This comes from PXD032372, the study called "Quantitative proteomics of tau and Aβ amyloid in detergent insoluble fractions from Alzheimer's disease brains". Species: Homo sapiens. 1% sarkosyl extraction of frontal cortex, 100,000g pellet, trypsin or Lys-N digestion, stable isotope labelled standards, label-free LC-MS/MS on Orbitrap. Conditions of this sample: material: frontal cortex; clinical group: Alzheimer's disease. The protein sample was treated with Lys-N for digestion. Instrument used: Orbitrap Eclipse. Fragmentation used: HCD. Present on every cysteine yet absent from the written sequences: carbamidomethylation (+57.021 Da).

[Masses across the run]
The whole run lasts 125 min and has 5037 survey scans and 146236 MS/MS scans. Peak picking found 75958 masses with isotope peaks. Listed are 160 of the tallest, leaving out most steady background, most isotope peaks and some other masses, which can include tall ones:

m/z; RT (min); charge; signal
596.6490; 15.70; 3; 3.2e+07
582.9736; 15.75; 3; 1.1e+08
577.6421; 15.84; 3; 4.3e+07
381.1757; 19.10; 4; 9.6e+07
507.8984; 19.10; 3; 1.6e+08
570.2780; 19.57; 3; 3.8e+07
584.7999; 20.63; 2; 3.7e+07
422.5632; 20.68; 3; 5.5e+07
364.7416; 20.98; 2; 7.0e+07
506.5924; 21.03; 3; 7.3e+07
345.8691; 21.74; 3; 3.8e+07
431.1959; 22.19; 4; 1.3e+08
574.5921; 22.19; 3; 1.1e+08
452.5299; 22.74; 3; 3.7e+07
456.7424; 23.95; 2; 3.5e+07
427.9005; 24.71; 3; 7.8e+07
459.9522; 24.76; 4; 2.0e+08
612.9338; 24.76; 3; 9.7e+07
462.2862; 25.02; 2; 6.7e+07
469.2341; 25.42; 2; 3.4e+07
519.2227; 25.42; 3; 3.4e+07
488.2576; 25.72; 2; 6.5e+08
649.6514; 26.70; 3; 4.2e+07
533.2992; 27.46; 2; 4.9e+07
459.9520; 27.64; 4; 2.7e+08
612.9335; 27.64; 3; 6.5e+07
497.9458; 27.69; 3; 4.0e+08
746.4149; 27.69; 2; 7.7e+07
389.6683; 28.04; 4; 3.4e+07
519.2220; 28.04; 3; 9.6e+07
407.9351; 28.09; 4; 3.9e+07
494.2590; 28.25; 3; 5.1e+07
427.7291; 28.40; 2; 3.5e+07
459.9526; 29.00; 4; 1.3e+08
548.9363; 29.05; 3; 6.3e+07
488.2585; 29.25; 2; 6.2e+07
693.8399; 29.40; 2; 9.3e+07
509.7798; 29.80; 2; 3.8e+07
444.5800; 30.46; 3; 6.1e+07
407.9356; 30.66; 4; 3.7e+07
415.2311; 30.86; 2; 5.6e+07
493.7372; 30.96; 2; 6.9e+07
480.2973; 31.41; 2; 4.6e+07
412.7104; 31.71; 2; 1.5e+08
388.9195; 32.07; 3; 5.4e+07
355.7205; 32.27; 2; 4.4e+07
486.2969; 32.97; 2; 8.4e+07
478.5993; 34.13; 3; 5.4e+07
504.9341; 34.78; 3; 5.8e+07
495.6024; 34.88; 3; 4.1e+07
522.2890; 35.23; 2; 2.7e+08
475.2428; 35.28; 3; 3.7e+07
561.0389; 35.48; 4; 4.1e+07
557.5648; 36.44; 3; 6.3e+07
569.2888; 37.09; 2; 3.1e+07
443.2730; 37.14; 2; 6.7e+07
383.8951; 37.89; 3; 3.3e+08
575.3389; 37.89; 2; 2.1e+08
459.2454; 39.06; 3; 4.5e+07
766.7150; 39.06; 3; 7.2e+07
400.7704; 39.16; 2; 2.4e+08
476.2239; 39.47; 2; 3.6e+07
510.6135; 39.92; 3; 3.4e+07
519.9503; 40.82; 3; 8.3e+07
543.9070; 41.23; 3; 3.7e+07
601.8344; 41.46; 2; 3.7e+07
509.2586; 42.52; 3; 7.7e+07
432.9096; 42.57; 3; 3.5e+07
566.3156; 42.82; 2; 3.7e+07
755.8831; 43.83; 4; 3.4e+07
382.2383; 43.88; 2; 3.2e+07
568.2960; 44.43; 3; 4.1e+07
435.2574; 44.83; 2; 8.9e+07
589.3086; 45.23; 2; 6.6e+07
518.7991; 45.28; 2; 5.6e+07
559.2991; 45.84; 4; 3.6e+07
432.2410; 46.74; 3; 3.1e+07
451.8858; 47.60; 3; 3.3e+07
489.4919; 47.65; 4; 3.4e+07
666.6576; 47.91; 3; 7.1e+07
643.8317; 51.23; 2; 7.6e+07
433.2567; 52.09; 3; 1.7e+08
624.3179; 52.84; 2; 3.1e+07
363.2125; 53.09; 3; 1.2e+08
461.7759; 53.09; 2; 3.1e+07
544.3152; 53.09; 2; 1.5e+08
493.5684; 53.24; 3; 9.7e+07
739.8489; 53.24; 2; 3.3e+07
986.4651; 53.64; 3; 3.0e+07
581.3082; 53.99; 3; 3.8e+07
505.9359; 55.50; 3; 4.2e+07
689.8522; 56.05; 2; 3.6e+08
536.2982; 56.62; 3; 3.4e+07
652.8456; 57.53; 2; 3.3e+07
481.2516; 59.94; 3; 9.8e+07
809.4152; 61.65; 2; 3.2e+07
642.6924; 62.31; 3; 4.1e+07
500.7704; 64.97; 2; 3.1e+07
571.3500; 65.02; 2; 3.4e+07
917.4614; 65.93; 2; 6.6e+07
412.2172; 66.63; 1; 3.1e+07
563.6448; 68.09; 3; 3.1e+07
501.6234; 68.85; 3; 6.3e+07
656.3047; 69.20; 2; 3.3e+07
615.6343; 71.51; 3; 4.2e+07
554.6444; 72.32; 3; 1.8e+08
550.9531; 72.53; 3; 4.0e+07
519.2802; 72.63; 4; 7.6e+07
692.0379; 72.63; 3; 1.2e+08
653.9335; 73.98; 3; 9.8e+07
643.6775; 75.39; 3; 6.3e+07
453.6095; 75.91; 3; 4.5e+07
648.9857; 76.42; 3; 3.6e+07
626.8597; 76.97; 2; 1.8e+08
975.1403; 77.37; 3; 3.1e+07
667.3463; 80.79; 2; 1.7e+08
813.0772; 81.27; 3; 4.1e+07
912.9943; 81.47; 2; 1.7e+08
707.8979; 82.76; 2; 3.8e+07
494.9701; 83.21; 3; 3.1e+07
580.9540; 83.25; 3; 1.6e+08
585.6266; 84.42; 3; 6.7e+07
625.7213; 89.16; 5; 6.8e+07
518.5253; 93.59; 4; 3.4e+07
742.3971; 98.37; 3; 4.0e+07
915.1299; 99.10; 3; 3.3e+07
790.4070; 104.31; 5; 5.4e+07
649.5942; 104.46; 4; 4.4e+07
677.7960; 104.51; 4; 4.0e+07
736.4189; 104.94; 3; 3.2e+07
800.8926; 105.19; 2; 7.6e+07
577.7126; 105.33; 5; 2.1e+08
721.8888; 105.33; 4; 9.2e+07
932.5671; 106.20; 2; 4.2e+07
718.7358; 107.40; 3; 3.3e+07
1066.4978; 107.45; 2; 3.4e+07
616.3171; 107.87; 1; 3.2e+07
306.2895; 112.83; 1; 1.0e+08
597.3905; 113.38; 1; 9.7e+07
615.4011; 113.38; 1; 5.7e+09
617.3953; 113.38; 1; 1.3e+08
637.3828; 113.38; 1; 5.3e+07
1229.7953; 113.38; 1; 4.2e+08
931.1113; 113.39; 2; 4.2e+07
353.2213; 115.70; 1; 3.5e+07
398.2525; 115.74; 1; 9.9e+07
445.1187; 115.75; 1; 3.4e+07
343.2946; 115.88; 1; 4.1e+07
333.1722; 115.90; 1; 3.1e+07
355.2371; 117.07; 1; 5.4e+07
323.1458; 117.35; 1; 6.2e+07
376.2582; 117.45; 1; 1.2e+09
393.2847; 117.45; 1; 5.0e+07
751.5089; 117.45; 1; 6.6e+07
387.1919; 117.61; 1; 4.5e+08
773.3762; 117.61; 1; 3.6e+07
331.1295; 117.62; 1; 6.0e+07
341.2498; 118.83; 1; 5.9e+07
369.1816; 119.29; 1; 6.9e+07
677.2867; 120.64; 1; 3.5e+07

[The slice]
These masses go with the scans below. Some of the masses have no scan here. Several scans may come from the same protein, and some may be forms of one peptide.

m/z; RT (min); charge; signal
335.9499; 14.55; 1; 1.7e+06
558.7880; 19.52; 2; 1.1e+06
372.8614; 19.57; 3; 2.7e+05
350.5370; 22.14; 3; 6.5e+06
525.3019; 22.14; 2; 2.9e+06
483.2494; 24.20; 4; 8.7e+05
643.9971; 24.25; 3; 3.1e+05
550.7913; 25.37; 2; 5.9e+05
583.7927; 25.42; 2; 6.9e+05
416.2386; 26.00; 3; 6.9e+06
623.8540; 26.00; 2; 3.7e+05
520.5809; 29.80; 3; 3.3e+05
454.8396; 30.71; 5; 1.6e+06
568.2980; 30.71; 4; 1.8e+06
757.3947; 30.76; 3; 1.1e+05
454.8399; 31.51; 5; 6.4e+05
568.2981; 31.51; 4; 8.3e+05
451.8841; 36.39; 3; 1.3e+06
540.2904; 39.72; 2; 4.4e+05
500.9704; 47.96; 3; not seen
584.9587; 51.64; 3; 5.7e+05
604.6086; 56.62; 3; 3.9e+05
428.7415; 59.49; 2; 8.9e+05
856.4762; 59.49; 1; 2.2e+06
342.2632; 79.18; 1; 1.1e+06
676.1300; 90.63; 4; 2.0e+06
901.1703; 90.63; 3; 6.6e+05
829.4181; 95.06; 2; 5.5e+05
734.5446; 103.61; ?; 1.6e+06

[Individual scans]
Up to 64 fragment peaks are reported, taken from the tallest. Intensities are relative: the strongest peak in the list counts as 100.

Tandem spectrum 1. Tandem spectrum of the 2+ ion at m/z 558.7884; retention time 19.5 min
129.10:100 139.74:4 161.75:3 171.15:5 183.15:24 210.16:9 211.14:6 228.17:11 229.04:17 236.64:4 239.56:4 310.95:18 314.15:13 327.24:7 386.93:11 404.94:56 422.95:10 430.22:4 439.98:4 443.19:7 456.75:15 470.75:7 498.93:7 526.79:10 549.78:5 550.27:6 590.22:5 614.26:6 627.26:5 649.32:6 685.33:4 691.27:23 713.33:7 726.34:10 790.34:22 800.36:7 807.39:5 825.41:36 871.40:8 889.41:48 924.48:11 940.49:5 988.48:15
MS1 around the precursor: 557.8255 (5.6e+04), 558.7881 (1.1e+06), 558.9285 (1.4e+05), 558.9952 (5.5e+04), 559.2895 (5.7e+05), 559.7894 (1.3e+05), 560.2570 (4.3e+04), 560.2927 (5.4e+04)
Peak labels: {"314.15": "y3 +HSA", "443.19": "y4 +E", "590.22": "y5 +M[Oxidation]", "691.27": "y6 +T", "790.34": "y7 +V", "889.41": "y8 +V", "988.48": "y9 +V", "228.17": "b2 +KV", "327.24": "b3 +V", "940.49": "b8", "470.75": "b8++", "825.41": "y8-CH4SO", "871.40": "y8-H2O", "924.48": "y9-CH4SO", "210.16": "b2-H2O", "211.14": "b2-NH3", "549.78": "precursor-H2O++", "550.27": "precursor-NH3++"}
Peptide: KVVVTM[Oxidation]EHSA
Match confidence: 99%

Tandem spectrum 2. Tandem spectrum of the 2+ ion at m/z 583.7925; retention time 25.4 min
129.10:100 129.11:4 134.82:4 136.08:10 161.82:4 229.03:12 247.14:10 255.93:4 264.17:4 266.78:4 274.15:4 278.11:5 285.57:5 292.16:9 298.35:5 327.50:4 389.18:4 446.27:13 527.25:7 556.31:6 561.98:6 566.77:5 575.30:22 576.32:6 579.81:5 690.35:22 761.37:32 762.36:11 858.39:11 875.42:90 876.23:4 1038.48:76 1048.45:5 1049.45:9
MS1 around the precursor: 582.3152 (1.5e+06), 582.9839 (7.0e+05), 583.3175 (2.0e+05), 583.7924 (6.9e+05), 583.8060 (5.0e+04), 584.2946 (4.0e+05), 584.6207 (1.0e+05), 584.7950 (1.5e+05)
Peak labels: {"446.27": "y4", "575.30": "y5 +E", "690.35": "y6 +D", "761.37": "y7 +A", "875.42": "y8 +N", "1038.48": "y9 +Y", "292.16": "b2 +KY", "858.39": "y8-NH3", "274.15": "b2-H2O", "389.18": "b3-NH3", "264.17": "a2", "278.11": "YN internal", "129.11": "Imm-R", "136.08": "Imm-Y"}
Peptide: KYNADEARSL
Match confidence: 99%

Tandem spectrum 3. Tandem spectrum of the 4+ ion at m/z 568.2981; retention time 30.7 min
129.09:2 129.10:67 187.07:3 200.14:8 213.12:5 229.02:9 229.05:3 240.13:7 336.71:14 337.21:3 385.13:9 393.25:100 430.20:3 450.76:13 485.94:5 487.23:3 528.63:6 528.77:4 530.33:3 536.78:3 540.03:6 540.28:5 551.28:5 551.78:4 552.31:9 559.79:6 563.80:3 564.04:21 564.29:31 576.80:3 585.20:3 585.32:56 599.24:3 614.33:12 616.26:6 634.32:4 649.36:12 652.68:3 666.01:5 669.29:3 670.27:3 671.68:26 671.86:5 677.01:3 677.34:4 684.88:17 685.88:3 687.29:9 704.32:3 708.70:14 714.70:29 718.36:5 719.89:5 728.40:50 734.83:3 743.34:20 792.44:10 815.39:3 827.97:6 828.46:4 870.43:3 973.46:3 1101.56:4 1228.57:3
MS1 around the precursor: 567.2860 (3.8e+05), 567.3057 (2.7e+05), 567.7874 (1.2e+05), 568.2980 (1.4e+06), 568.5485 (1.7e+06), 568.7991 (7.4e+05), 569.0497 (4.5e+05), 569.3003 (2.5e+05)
Peak labels: {"530.33": "y4", "393.25": "y6++ +VR", "450.76": "y7++ +D", "536.78": "y9++ +GD", "585.32": "y10++ +P", "649.36": "y11++ +K", "684.88": "y12++ +A", "728.40": "y13++ +S", "485.94": "y13+++", "792.44": "y14++ +K", "528.63": "y14+++", "827.97": "y15++ +A", "552.31": "y15+++", "614.33": "y17+++ +GE", "652.68": "y18+++ +D", "671.68": "y19+++ +G", "714.70": "y20+++ +E", "430.20": "b4", "616.26": "b6 +GE", "687.29": "b7 +A", "815.39": "b8 +K", "973.46": "b10 +SA", "487.23": "b10++", "1101.56": "b11 +K", "551.28": "b11++", "743.34": "b15++", "576.80": "y10-NH3++", "719.89": "y13-NH3++", "240.13": "b2-H2O", "599.24": "b6-NH3", "669.29": "b7-H2O", "670.27": "b7-NH3", "734.83": "b15-NH3++", "563.80": "precursor-H2O++++", "564.04": "precursor-NH3++++", "187.07": "EG internal", "200.14": "AK internal", "385.13": "PGDD internal", "564.29": "precursor-NH3++++ iso1"}
Peptide: KEGDGEAKSAKPGDDVRERII
Match confidence: 99%

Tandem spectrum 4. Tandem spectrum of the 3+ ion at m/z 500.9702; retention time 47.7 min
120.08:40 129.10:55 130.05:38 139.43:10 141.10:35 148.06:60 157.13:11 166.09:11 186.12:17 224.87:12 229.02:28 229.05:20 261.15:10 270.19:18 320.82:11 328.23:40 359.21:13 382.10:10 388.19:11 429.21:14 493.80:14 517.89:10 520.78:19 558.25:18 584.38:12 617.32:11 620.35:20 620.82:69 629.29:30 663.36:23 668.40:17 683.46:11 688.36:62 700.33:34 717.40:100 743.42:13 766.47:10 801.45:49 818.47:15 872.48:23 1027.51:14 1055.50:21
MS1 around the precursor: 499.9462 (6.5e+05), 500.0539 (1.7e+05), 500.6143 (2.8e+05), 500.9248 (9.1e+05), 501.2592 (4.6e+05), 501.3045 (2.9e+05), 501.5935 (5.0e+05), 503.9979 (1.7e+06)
Peak labels: {"166.09": "y1 +F", "620.35": "y5", "717.40": "y6 +P", "359.21": "y6++", "584.38": "b5", "683.46": "b6 +V", "120.08": "Imm-F"}
Peptide: KLRSVVTPARVQF
Match confidence: 90%

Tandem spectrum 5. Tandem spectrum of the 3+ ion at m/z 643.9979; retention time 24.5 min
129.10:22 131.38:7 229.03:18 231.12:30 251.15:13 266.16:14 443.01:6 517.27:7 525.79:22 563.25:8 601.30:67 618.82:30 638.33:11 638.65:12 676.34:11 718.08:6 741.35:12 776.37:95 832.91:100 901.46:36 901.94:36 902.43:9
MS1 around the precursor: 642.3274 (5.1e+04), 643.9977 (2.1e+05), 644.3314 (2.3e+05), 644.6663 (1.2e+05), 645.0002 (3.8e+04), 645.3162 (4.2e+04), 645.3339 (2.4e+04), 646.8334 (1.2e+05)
Peak labels: {"525.79": "y8++", "618.82": "y10++ +AD", "676.34": "y11++ +D", "776.37": "y13++ +AE", "832.91": "y14++ +I", "901.46": "y15++ +H", "601.30": "y15+++", "266.16": "b2 +KH", "517.27": "y8-NH3++", "638.33": "precursor-NH3+++", "251.15": "HI internal"}
Peptide: KHIAEDADRKYEEVAR
Match confidence: 90%

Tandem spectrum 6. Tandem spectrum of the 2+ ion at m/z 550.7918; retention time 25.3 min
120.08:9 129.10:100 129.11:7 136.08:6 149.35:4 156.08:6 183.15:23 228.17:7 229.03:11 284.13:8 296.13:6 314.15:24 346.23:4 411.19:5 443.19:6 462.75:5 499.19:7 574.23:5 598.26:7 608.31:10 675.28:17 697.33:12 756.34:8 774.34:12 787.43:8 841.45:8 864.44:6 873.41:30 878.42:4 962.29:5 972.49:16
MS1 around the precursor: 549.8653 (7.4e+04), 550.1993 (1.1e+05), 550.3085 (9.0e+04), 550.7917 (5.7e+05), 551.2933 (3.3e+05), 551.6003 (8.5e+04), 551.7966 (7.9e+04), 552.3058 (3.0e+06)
Against scan 1, the neutral mass is about 15.99 Da lighter. Recurring here: that scan's b2, y3 and y4. Shifted by that mass, divided by the ion's charge: scan 1's b8++ to 462.75, y5 to 574.23, y6 to 675.28, y7 to 774.34, y8 to 873.41.
Peak labels: {"314.15": "y3 +HSA", "443.19": "y4 +E", "574.23": "y5 +M", "675.28": "y6 +T", "774.34": "y7 +V", "873.41": "y8 +V", "972.49": "y9 +V", "228.17": "b2 +KV", "787.43": "b7", "462.75": "b8++ +H", "296.13": "y3-H2O", "756.34": "y7-H2O", "499.19": "TMEH internal"}
Peptide: KVVVTMEHSA
Match confidence: 99%

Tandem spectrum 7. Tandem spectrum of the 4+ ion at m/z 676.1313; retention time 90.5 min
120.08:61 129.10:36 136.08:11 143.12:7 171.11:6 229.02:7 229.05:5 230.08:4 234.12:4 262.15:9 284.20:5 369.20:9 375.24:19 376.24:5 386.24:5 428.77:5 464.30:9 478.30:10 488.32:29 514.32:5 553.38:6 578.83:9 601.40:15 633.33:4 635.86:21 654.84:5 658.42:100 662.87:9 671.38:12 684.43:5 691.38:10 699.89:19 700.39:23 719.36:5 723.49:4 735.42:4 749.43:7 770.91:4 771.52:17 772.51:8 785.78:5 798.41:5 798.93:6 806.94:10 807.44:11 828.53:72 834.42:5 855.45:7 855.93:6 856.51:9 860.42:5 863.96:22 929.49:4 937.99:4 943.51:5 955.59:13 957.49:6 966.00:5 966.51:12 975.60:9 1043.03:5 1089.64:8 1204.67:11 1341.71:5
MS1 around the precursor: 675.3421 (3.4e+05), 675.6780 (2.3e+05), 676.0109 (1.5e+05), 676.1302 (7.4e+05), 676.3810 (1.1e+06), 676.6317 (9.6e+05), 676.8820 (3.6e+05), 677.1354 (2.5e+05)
Peak labels: {"262.15": "y2 +RS", "375.24": "y3 +L", "488.32": "y4 +L", "601.40": "y5 +L", "658.42": "y6 +G", "771.52": "y7 +L", "828.53": "y8 +G", "975.60": "y9 +F", "1089.64": "y10 +N", "1204.67": "y11 +D", "386.24": "b4", "514.32": "b5 +K", "684.43": "b7 +GL", "856.51": "b9 +TA", "428.77": "b9++", "955.59": "b10 +V", "478.30": "b10++", "578.83": "b12++ +SN", "635.86": "b13++ +N", "671.38": "b14++ +A", "699.89": "b15++ +G", "749.43": "b16++ +V", "806.94": "b17++ +D", "863.96": "b18++ +N", "966.00": "b20++ +FG", "662.87": "b14-NH3++", "691.38": "b15-NH3++", "798.41": "b17-NH3++", "855.45": "b18-NH3++", "957.49": "b20-NH3++", "143.12": "GL-CO internal", "171.11": "GL internal", "230.08": "DN internal", "284.20": "LGL internal", "120.08": "Imm-F", "700.39": "b15++ iso1", "807.44": "b17++ iso1", "966.51": "b20++ iso1"}
Peptide: KTGVKGLTAVSNNAGVDNFGLGLLLRS
Match confidence: 99%

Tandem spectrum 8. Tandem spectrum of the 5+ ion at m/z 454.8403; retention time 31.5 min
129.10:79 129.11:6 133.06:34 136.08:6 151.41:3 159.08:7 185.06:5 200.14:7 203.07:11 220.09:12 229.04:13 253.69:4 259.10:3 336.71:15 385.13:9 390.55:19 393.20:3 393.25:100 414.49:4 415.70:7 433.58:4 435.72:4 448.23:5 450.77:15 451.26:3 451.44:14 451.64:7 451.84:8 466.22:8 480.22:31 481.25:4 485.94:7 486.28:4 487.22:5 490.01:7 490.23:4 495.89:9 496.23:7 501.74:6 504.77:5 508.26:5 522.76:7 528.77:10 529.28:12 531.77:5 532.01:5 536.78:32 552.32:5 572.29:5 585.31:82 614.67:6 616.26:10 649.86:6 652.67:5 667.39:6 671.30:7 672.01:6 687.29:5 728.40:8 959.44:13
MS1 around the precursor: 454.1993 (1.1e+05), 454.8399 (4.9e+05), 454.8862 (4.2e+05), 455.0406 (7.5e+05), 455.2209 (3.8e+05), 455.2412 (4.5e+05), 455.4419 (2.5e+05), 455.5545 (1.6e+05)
The same neutral mass as scan 3, in a different charge state. Recurring here: that scan's b7, y6++, y7++, y10++, y13++, y13+++, y15+++ and y18+++.
Peak labels: {"393.25": "y6++", "450.77": "y7++ +D", "585.31": "y10++ +PGD", "390.55": "y10+++", "728.40": "y13++ +SAK", "485.94": "y13+++", "552.32": "y15+++ +AK", "652.67": "y18+++ +DGE", "487.22": "b5", "616.26": "b6 +E", "687.29": "b7 +A", "495.89": "b15+++", "451.44": "precursor-NH3^5", "385.13": "PGDD internal", "129.11": "Imm-R", "451.64": "precursor-NH3^5 iso1", "451.84": "precursor-NH3^5 iso2"}
Peptide: KEGDGEAKSAKPGDDVRERII
Match confidence: 90%

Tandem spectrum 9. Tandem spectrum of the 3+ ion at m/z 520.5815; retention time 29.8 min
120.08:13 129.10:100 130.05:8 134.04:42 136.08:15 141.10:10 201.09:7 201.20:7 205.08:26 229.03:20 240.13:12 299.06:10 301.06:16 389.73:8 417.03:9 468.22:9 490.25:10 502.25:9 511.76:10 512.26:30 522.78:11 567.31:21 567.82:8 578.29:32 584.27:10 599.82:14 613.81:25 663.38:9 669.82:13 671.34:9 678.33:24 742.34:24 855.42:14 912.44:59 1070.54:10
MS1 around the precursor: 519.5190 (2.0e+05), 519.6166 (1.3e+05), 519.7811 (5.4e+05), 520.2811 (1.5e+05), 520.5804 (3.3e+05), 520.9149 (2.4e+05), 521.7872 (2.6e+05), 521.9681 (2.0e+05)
Peak labels: {"134.04": "y1 +D", "205.08": "y2 +A", "671.34": "b6", "578.29": "b10++", "613.81": "b11++ +A", "678.33": "b12++ +E", "240.13": "b2-H2O", "669.82": "b12-NH3++"}
Peptide: KENALDRAEQAEAD
Match confidence: 55%
Also possible: KENAIDRAEQAEAD, probability 35%

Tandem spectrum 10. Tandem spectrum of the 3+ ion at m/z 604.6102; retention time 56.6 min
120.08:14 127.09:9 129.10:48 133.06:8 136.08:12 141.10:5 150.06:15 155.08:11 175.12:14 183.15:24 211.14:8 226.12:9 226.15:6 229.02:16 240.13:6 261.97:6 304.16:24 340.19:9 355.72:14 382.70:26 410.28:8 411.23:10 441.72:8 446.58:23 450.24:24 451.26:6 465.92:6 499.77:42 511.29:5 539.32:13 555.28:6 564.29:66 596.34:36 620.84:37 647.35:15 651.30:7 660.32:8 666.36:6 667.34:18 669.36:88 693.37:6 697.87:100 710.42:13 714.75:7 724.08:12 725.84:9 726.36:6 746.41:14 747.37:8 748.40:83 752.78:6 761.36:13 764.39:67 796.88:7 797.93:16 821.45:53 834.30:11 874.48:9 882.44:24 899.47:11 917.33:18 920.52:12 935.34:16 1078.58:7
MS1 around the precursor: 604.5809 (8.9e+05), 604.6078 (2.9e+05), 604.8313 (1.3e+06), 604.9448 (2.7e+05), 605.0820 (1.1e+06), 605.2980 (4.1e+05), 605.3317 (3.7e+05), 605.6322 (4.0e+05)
Peak labels: {"451.26": "y3 +YRL", "667.34": "y5 +SE", "764.39": "y6 +P", "382.70": "y6++", "834.30": "b7", "935.34": "b8 +T", "747.37": "y6-NH3", "660.32": "y11-H2O++", "917.33": "b8-H2O", "136.08": "Imm-Y"}
Peptide: KCGEDDETIPSEYRL
Match confidence: 90%
Looks chimeric with: KPLAEGPQVTGPIEVPAARAEER, 4+, precursor 604.58. Ions: y1 175.12, b2 226.15, y2 304.16, b4 410.28, b5 539.32, b6 596.34, b8 821.45, y8 899.47, b9 920.52, b11 1078.58

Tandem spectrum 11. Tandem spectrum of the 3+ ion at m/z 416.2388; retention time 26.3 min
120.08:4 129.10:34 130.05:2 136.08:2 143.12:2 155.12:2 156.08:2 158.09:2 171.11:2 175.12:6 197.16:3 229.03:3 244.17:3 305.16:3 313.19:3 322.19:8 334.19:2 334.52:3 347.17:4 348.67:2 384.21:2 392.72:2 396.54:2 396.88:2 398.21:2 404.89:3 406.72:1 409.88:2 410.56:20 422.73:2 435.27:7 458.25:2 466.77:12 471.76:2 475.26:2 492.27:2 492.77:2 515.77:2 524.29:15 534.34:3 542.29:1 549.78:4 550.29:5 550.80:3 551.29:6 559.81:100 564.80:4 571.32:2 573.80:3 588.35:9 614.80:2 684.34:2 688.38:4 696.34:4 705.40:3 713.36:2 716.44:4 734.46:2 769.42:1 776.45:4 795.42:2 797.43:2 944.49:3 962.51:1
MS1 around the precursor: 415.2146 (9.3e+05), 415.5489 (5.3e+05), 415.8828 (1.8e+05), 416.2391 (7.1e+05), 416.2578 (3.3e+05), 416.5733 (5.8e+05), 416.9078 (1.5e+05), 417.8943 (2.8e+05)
Peak labels: {"175.12": "y1 +R", "322.19": "y2 +F", "435.27": "y3 +I", "534.34": "y4 +V", "705.40": "y6 +GN", "776.45": "y7 +A", "466.77": "y8++ +R", "524.29": "y9++ +D", "559.81": "y10++ +A", "713.36": "b7", "406.72": "b8++ +V", "158.09": "y1-NH3", "305.16": "y2-NH3", "688.38": "y6-NH3", "458.25": "y8-NH3++", "515.77": "y9-NH3++", "550.80": "y10-H2O++", "551.29": "y10-NH3++", "696.34": "b7-NH3", "348.67": "b7-NH3++", "795.42": "b8-NH3", "398.21": "b8-NH3++", "410.56": "precursor-NH3+++", "120.08": "Imm-F"}
Peptide: KADRAGNVIFR
Match confidence: 99%

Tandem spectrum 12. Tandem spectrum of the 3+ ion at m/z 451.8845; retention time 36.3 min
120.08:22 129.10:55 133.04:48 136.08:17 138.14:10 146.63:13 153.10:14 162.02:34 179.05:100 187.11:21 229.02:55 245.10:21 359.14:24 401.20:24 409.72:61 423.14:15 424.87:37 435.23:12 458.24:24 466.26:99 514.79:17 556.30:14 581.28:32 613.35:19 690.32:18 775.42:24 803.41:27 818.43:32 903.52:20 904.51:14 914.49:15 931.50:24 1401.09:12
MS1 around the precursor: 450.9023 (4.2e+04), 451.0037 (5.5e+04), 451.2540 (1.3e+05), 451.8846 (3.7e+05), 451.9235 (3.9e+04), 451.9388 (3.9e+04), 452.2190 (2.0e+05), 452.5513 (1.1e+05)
Peak labels: {"179.05": "y1 +C", "423.14": "y3 +PM[Oxidation]", "818.43": "b7", "409.72": "b7++", "931.50": "b8 +L", "466.26": "b8++", "514.79": "b9++ +P", "359.14": "y3-CH4SO", "401.20": "b7-NH3++", "914.49": "b8-NH3", "245.10": "PM[Oxidation] internal", "120.08": "Imm-F", "133.04": "Imm-C(cam)"}
Peptide: KSARNFNLPM[Oxidation]C
Match confidence: 90%

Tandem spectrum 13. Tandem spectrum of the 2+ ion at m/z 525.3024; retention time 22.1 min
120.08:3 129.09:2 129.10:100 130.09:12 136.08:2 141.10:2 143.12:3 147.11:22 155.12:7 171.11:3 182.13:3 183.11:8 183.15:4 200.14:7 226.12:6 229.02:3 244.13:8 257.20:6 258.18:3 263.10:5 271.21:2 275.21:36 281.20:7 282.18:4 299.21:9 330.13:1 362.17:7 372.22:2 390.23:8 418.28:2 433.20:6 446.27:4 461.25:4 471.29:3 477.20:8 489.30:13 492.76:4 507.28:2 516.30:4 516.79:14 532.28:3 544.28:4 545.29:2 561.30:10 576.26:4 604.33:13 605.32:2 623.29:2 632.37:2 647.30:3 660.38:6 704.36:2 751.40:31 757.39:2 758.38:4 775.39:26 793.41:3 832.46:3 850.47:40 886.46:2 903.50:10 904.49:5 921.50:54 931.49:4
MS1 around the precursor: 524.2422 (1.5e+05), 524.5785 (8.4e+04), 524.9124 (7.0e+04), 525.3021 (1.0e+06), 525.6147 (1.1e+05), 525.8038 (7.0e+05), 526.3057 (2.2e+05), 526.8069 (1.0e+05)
Peak labels: {"147.11": "y1 +K", "275.21": "y2 +K", "390.23": "y3 +D", "489.30": "y4 +V", "604.33": "y5 +D", "751.40": "y6 +F", "850.47": "y7 +V", "921.50": "y8 +A", "200.14": "b2 +KA", "299.21": "b3 +V", "446.27": "b4 +F", "561.30": "b5 +D", "660.38": "b6 +V", "775.39": "b7 +D", "903.50": "b8 +K", "129.10": "y1-H2O", "130.09": "y1-NH3", "257.20": "y2-H2O", "258.18": "y2-NH3", "372.22": "y3-H2O", "471.29": "y4-H2O", "832.46": "y7-H2O", "182.13": "b2-H2O", "183.11": "b2-NH3", "281.20": "b3-H2O", "282.18": "b3-NH3", "544.28": "b5-NH3", "757.39": "b7-H2O", "758.38": "b7-NH3", "886.46": "b8-NH3", "271.21": "a3", "418.28": "a4", "632.37": "a6", "516.30": "precursor-H2O++", "516.79": "precursor-NH3++", "143.12": "AV-CO internal", "171.11": "AV internal", "244.13": "DK internal", "263.10": "FD internal", "330.13": "DVD internal", "362.17": "VFD internal", "477.20": "FDVD internal", "120.08": "Imm-F"}
Peptide: KAVFDVDKK
Match confidence: 99%

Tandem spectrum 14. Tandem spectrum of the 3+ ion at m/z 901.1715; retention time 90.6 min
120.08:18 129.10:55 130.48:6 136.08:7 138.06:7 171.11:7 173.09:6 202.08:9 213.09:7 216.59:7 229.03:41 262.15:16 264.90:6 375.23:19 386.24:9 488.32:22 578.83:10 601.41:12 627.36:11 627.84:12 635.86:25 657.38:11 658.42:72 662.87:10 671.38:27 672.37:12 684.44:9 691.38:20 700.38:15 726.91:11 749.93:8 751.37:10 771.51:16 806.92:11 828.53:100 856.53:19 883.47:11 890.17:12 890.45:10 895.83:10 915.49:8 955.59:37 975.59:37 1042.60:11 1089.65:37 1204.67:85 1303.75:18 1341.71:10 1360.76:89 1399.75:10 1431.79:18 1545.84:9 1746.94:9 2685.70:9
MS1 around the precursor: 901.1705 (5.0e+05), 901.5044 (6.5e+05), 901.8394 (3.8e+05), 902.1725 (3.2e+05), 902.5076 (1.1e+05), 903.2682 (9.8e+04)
The same neutral mass as scan 7, at another charge and at about the same time. Shared peaks include scan 7's y4, y5, y6, y7, y8, y9, y10 and y11.
Peak labels: {"262.15": "y2 +RS", "375.23": "y3 +L", "488.32": "y4 +L", "601.41": "y5 +L", "658.42": "y6 +G", "771.51": "y7 +L", "828.53": "y8 +G", "975.59": "y9 +F", "1089.65": "y10 +N", "1204.67": "y11 +D", "1303.75": "y12 +V", "1360.76": "y13 +G", "1431.79": "y14 +A", "1545.84": "y15 +N", "386.24": "b4", "684.44": "b7 +KGL", "856.53": "b9 +TA", "955.59": "b10 +V", "578.83": "b12++ +SN", "635.86": "b13++ +N", "671.38": "b14++ +A", "806.92": "b17++ +GVD", "672.37": "y13-NH3++", "662.87": "b14-NH3++", "691.38": "b15-NH3++", "171.11": "GL internal", "202.08": "SN internal", "120.08": "Imm-F"}
Peptide: KTGVKGLTAVSNNAGVDNFGLGLLLRS
Match confidence: 99%

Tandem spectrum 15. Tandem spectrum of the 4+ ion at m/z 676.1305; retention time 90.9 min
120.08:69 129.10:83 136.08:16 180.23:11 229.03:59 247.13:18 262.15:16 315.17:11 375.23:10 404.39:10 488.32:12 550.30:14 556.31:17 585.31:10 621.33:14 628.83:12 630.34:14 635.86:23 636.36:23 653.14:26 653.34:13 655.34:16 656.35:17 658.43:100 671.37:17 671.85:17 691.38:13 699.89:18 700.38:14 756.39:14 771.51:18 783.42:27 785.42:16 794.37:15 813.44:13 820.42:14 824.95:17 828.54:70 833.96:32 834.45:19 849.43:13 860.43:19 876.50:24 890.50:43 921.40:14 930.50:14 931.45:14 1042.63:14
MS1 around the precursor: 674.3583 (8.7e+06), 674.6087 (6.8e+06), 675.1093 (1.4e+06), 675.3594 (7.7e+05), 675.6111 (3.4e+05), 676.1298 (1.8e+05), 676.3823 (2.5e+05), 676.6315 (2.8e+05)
The same neutral mass as scan 14, at another charge and at about the same time. Recurring here: scan 14's b13++, b14++, y2, y3, y4, y6, y7 and y8.
Peak labels: {"262.15": "y2 +RS", "375.23": "y3 +L", "488.32": "y4 +L", "658.43": "y6 +GL", "771.51": "y7 +L", "828.54": "y8 +G", "1042.63": "b11", "635.86": "b13++ +NN", "671.37": "b14++ +A", "699.89": "b15++ +G", "691.38": "b15-NH3++", "120.08": "Imm-F", "636.36": "b13++ iso1"}
Peptide: KTGVKGLTAVSNNAGVDNFGLGLLLRS
Match confidence: 90%

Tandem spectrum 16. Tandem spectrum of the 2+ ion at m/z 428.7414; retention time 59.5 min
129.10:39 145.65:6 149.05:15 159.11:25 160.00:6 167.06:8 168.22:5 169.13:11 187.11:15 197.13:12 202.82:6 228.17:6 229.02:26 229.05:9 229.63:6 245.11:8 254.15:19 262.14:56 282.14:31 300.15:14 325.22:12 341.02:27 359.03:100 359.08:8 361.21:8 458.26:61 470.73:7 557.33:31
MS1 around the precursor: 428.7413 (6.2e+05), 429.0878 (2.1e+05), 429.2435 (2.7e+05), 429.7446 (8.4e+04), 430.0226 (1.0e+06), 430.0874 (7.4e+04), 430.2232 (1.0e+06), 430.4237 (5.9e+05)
Peak labels: {"262.14": "y2 +KD", "361.21": "y3 +V", "458.26": "y4 +P", "229.63": "y4++", "557.33": "y5 +V", "300.15": "b3 +[Acetyl]-ASV", "245.11": "y2-NH3", "282.14": "b3-H2O", "325.22": "PVK internal"}
Peptide: [Acetyl]-ASVVPVKD
Match confidence: 90%

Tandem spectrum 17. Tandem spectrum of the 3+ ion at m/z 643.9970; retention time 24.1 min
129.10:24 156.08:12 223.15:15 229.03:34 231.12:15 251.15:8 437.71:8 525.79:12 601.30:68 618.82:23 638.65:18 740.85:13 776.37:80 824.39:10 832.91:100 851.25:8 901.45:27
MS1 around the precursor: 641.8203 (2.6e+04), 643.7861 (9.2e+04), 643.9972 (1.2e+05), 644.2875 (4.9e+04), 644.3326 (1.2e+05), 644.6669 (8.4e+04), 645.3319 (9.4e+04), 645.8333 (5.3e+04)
Same precursor as scan 5 and at about the same time. Shared peaks include scan 5's y8++, y10++, y13++, y14++, y15++ and y15+++.
Peak labels: {"525.79": "y8++", "618.82": "y10++ +AD", "740.85": "y12++ +ED", "776.37": "y13++ +A", "832.91": "y14++ +I", "901.45": "y15++ +H", "601.30": "y15+++", "824.39": "y14-NH3++", "223.15": "HI-CO internal", "251.15": "HI internal"}
Peptide: KHIAEDADRKYEEVAR
Match confidence: 90%

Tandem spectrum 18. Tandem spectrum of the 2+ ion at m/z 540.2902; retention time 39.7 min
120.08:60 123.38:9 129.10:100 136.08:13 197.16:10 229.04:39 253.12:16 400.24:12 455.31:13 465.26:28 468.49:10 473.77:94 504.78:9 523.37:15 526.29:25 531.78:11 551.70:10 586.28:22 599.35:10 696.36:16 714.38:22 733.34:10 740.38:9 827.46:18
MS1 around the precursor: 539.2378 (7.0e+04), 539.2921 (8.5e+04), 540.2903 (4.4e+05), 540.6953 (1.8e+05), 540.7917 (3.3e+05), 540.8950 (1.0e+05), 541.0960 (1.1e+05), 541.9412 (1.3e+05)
Peak labels: {"253.12": "y2 +FS", "599.35": "b5", "714.38": "b6 +D", "827.46": "b7 +L", "696.36": "b6-H2O", "531.78": "precursor-NH3++", "120.08": "Imm-F"}
Peptide: KLDNKDLFS
Match confidence: 90%

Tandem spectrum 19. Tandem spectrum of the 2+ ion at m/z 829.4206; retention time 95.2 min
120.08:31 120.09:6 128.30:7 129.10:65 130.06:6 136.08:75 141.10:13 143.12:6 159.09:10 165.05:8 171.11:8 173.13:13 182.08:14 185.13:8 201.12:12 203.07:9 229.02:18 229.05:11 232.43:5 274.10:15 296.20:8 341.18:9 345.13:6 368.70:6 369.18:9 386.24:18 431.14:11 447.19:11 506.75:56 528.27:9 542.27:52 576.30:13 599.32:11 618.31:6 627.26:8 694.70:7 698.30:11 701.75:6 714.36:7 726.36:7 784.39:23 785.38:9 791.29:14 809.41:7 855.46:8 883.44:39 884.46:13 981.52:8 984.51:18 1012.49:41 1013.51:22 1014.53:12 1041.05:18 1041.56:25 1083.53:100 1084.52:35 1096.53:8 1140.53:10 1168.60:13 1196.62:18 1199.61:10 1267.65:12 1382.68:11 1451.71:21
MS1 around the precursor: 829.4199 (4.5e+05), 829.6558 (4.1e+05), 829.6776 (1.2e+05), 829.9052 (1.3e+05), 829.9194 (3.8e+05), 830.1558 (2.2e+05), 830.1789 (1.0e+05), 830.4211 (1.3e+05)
Peak labels: {"386.24": "b4", "784.39": "b8", "883.44": "b9 +V", "1012.49": "b10 +E", "506.75": "b10++", "1083.53": "b11 +A", "542.27": "b11++", "1196.62": "b12 +L", "1267.65": "b13 +A", "1382.68": "b14 +D", "171.11": "y2-H2O", "1451.71": "b15-H2O", "726.36": "b15-H2O++", "855.46": "a9", "274.10": "ADS internal", "627.26": "PDDAVE internal"}
Peptide: KGTVPDDAVEALADSLG
Match confidence: 99%

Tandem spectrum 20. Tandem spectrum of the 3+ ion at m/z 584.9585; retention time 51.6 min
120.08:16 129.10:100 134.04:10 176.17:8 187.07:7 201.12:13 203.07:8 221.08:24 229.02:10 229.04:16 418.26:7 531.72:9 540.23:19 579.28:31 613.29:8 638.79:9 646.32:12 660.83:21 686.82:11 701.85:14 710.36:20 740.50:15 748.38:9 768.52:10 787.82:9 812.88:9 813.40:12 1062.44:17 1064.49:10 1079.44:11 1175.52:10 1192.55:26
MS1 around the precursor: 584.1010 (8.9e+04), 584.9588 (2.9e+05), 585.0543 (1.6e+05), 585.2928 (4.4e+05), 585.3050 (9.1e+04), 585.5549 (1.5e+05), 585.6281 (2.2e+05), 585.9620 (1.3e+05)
Peak labels: {"134.04": "y1 +D", "221.08": "y2 +S", "748.38": "y12++", "812.88": "y13++ +E", "540.23": "b8++", "1192.55": "b9 +I", "660.83": "b10++ +K", "710.36": "b11++ +V", "203.07": "y2-H2O", "1062.44": "b8-NH3", "531.72": "b8-NH3++", "1175.52": "b9-NH3", "701.85": "b11-NH3++", "579.28": "precursor-NH3+++", "201.12": "LS internal"}
Peptide: KEDRYEEEIKVLSD
Match confidence: 99%

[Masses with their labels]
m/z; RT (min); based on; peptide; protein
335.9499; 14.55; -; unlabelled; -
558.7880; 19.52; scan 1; KVVVTM[Oxidation]EHSA; OXCT1
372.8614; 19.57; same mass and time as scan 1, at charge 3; KVVVTM[Oxidation]EHSA; OXCT1
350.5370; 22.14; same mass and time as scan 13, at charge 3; KAVFDVDKK; OXCT1
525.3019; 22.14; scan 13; KAVFDVDKK; OXCT1
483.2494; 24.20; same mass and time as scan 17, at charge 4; KHIAEDADRKYEEVAR; TPM1
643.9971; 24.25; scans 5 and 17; KHIAEDADRKYEEVAR; TPM1
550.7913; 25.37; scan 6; KVVVTMEHSA; OXCT1
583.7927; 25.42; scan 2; KYNADEARSL; EIF1AY (or a close relative)
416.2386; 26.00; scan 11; KADRAGNVIFR; OXCT1
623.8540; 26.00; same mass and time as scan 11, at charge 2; KADRAGNVIFR; OXCT1
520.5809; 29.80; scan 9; KENALDRAEQAEAD (I or L uncertain); TPM1 (or a close relative)
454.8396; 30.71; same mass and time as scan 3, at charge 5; KEGDGEAKSAKPGDDVRERII; OXCT1
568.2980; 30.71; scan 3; KEGDGEAKSAKPGDDVRERII; OXCT1
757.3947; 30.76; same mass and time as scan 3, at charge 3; KEGDGEAKSAKPGDDVRERII; OXCT1
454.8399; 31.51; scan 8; KEGDGEAKSAKPGDDVRERII; OXCT1
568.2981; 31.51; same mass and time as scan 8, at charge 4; KEGDGEAKSAKPGDDVRERII; OXCT1
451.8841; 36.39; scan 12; KSARNFNLPM[Oxidation]C; OXCT1
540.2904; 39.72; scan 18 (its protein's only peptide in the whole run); KLDNKDLFS; CPNE6 (rests on one peptide)
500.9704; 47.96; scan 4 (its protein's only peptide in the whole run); KLRSVVTPARVQF; LYPLA2 (rests on one peptide)
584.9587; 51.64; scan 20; KEDRYEEEIKVLSD; TPM1
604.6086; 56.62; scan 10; KCGEDDETIPSEYRL; CAST
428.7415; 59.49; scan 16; [Acetyl]-ASVVPVKD; ATP5MF
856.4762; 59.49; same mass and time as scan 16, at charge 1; [Acetyl]-ASVVPVKD; ATP5MF
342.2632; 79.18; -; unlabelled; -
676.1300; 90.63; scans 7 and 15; KTGVKGLTAVSNNAGVDNFGLGLLLRS; OXCT1
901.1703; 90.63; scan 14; KTGVKGLTAVSNNAGVDNFGLGLLLRS; OXCT1
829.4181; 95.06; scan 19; KGTVPDDAVEALADSLG; CAST
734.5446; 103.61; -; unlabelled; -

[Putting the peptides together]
- Scans 1, 3, 6, 7, 8, 11, 12, 13, 14 and 15: 6 peptides of Succinyl-CoA:3-ketoacid coenzyme A transferase 1, mitochondrial (OXCT1, P55809). These scans cover residues 79-105, 214-235, 286-306, 436-445 and 473-481 of its 520 residues.
- Scans 5, 9, 17 and 20: 3 peptides of Tropomyosin alpha-1 chain (TPM1, P09493). These scans cover residues 15-28, 152-167 and 217-230 of its 284 residues. 1 of the peptides could also come from a close relative.
- Scans 10 and 19: 2 peptides of Calpastatin (CAST, P20810). These scans cover residues 327-341 and 426-442 of its 708 residues.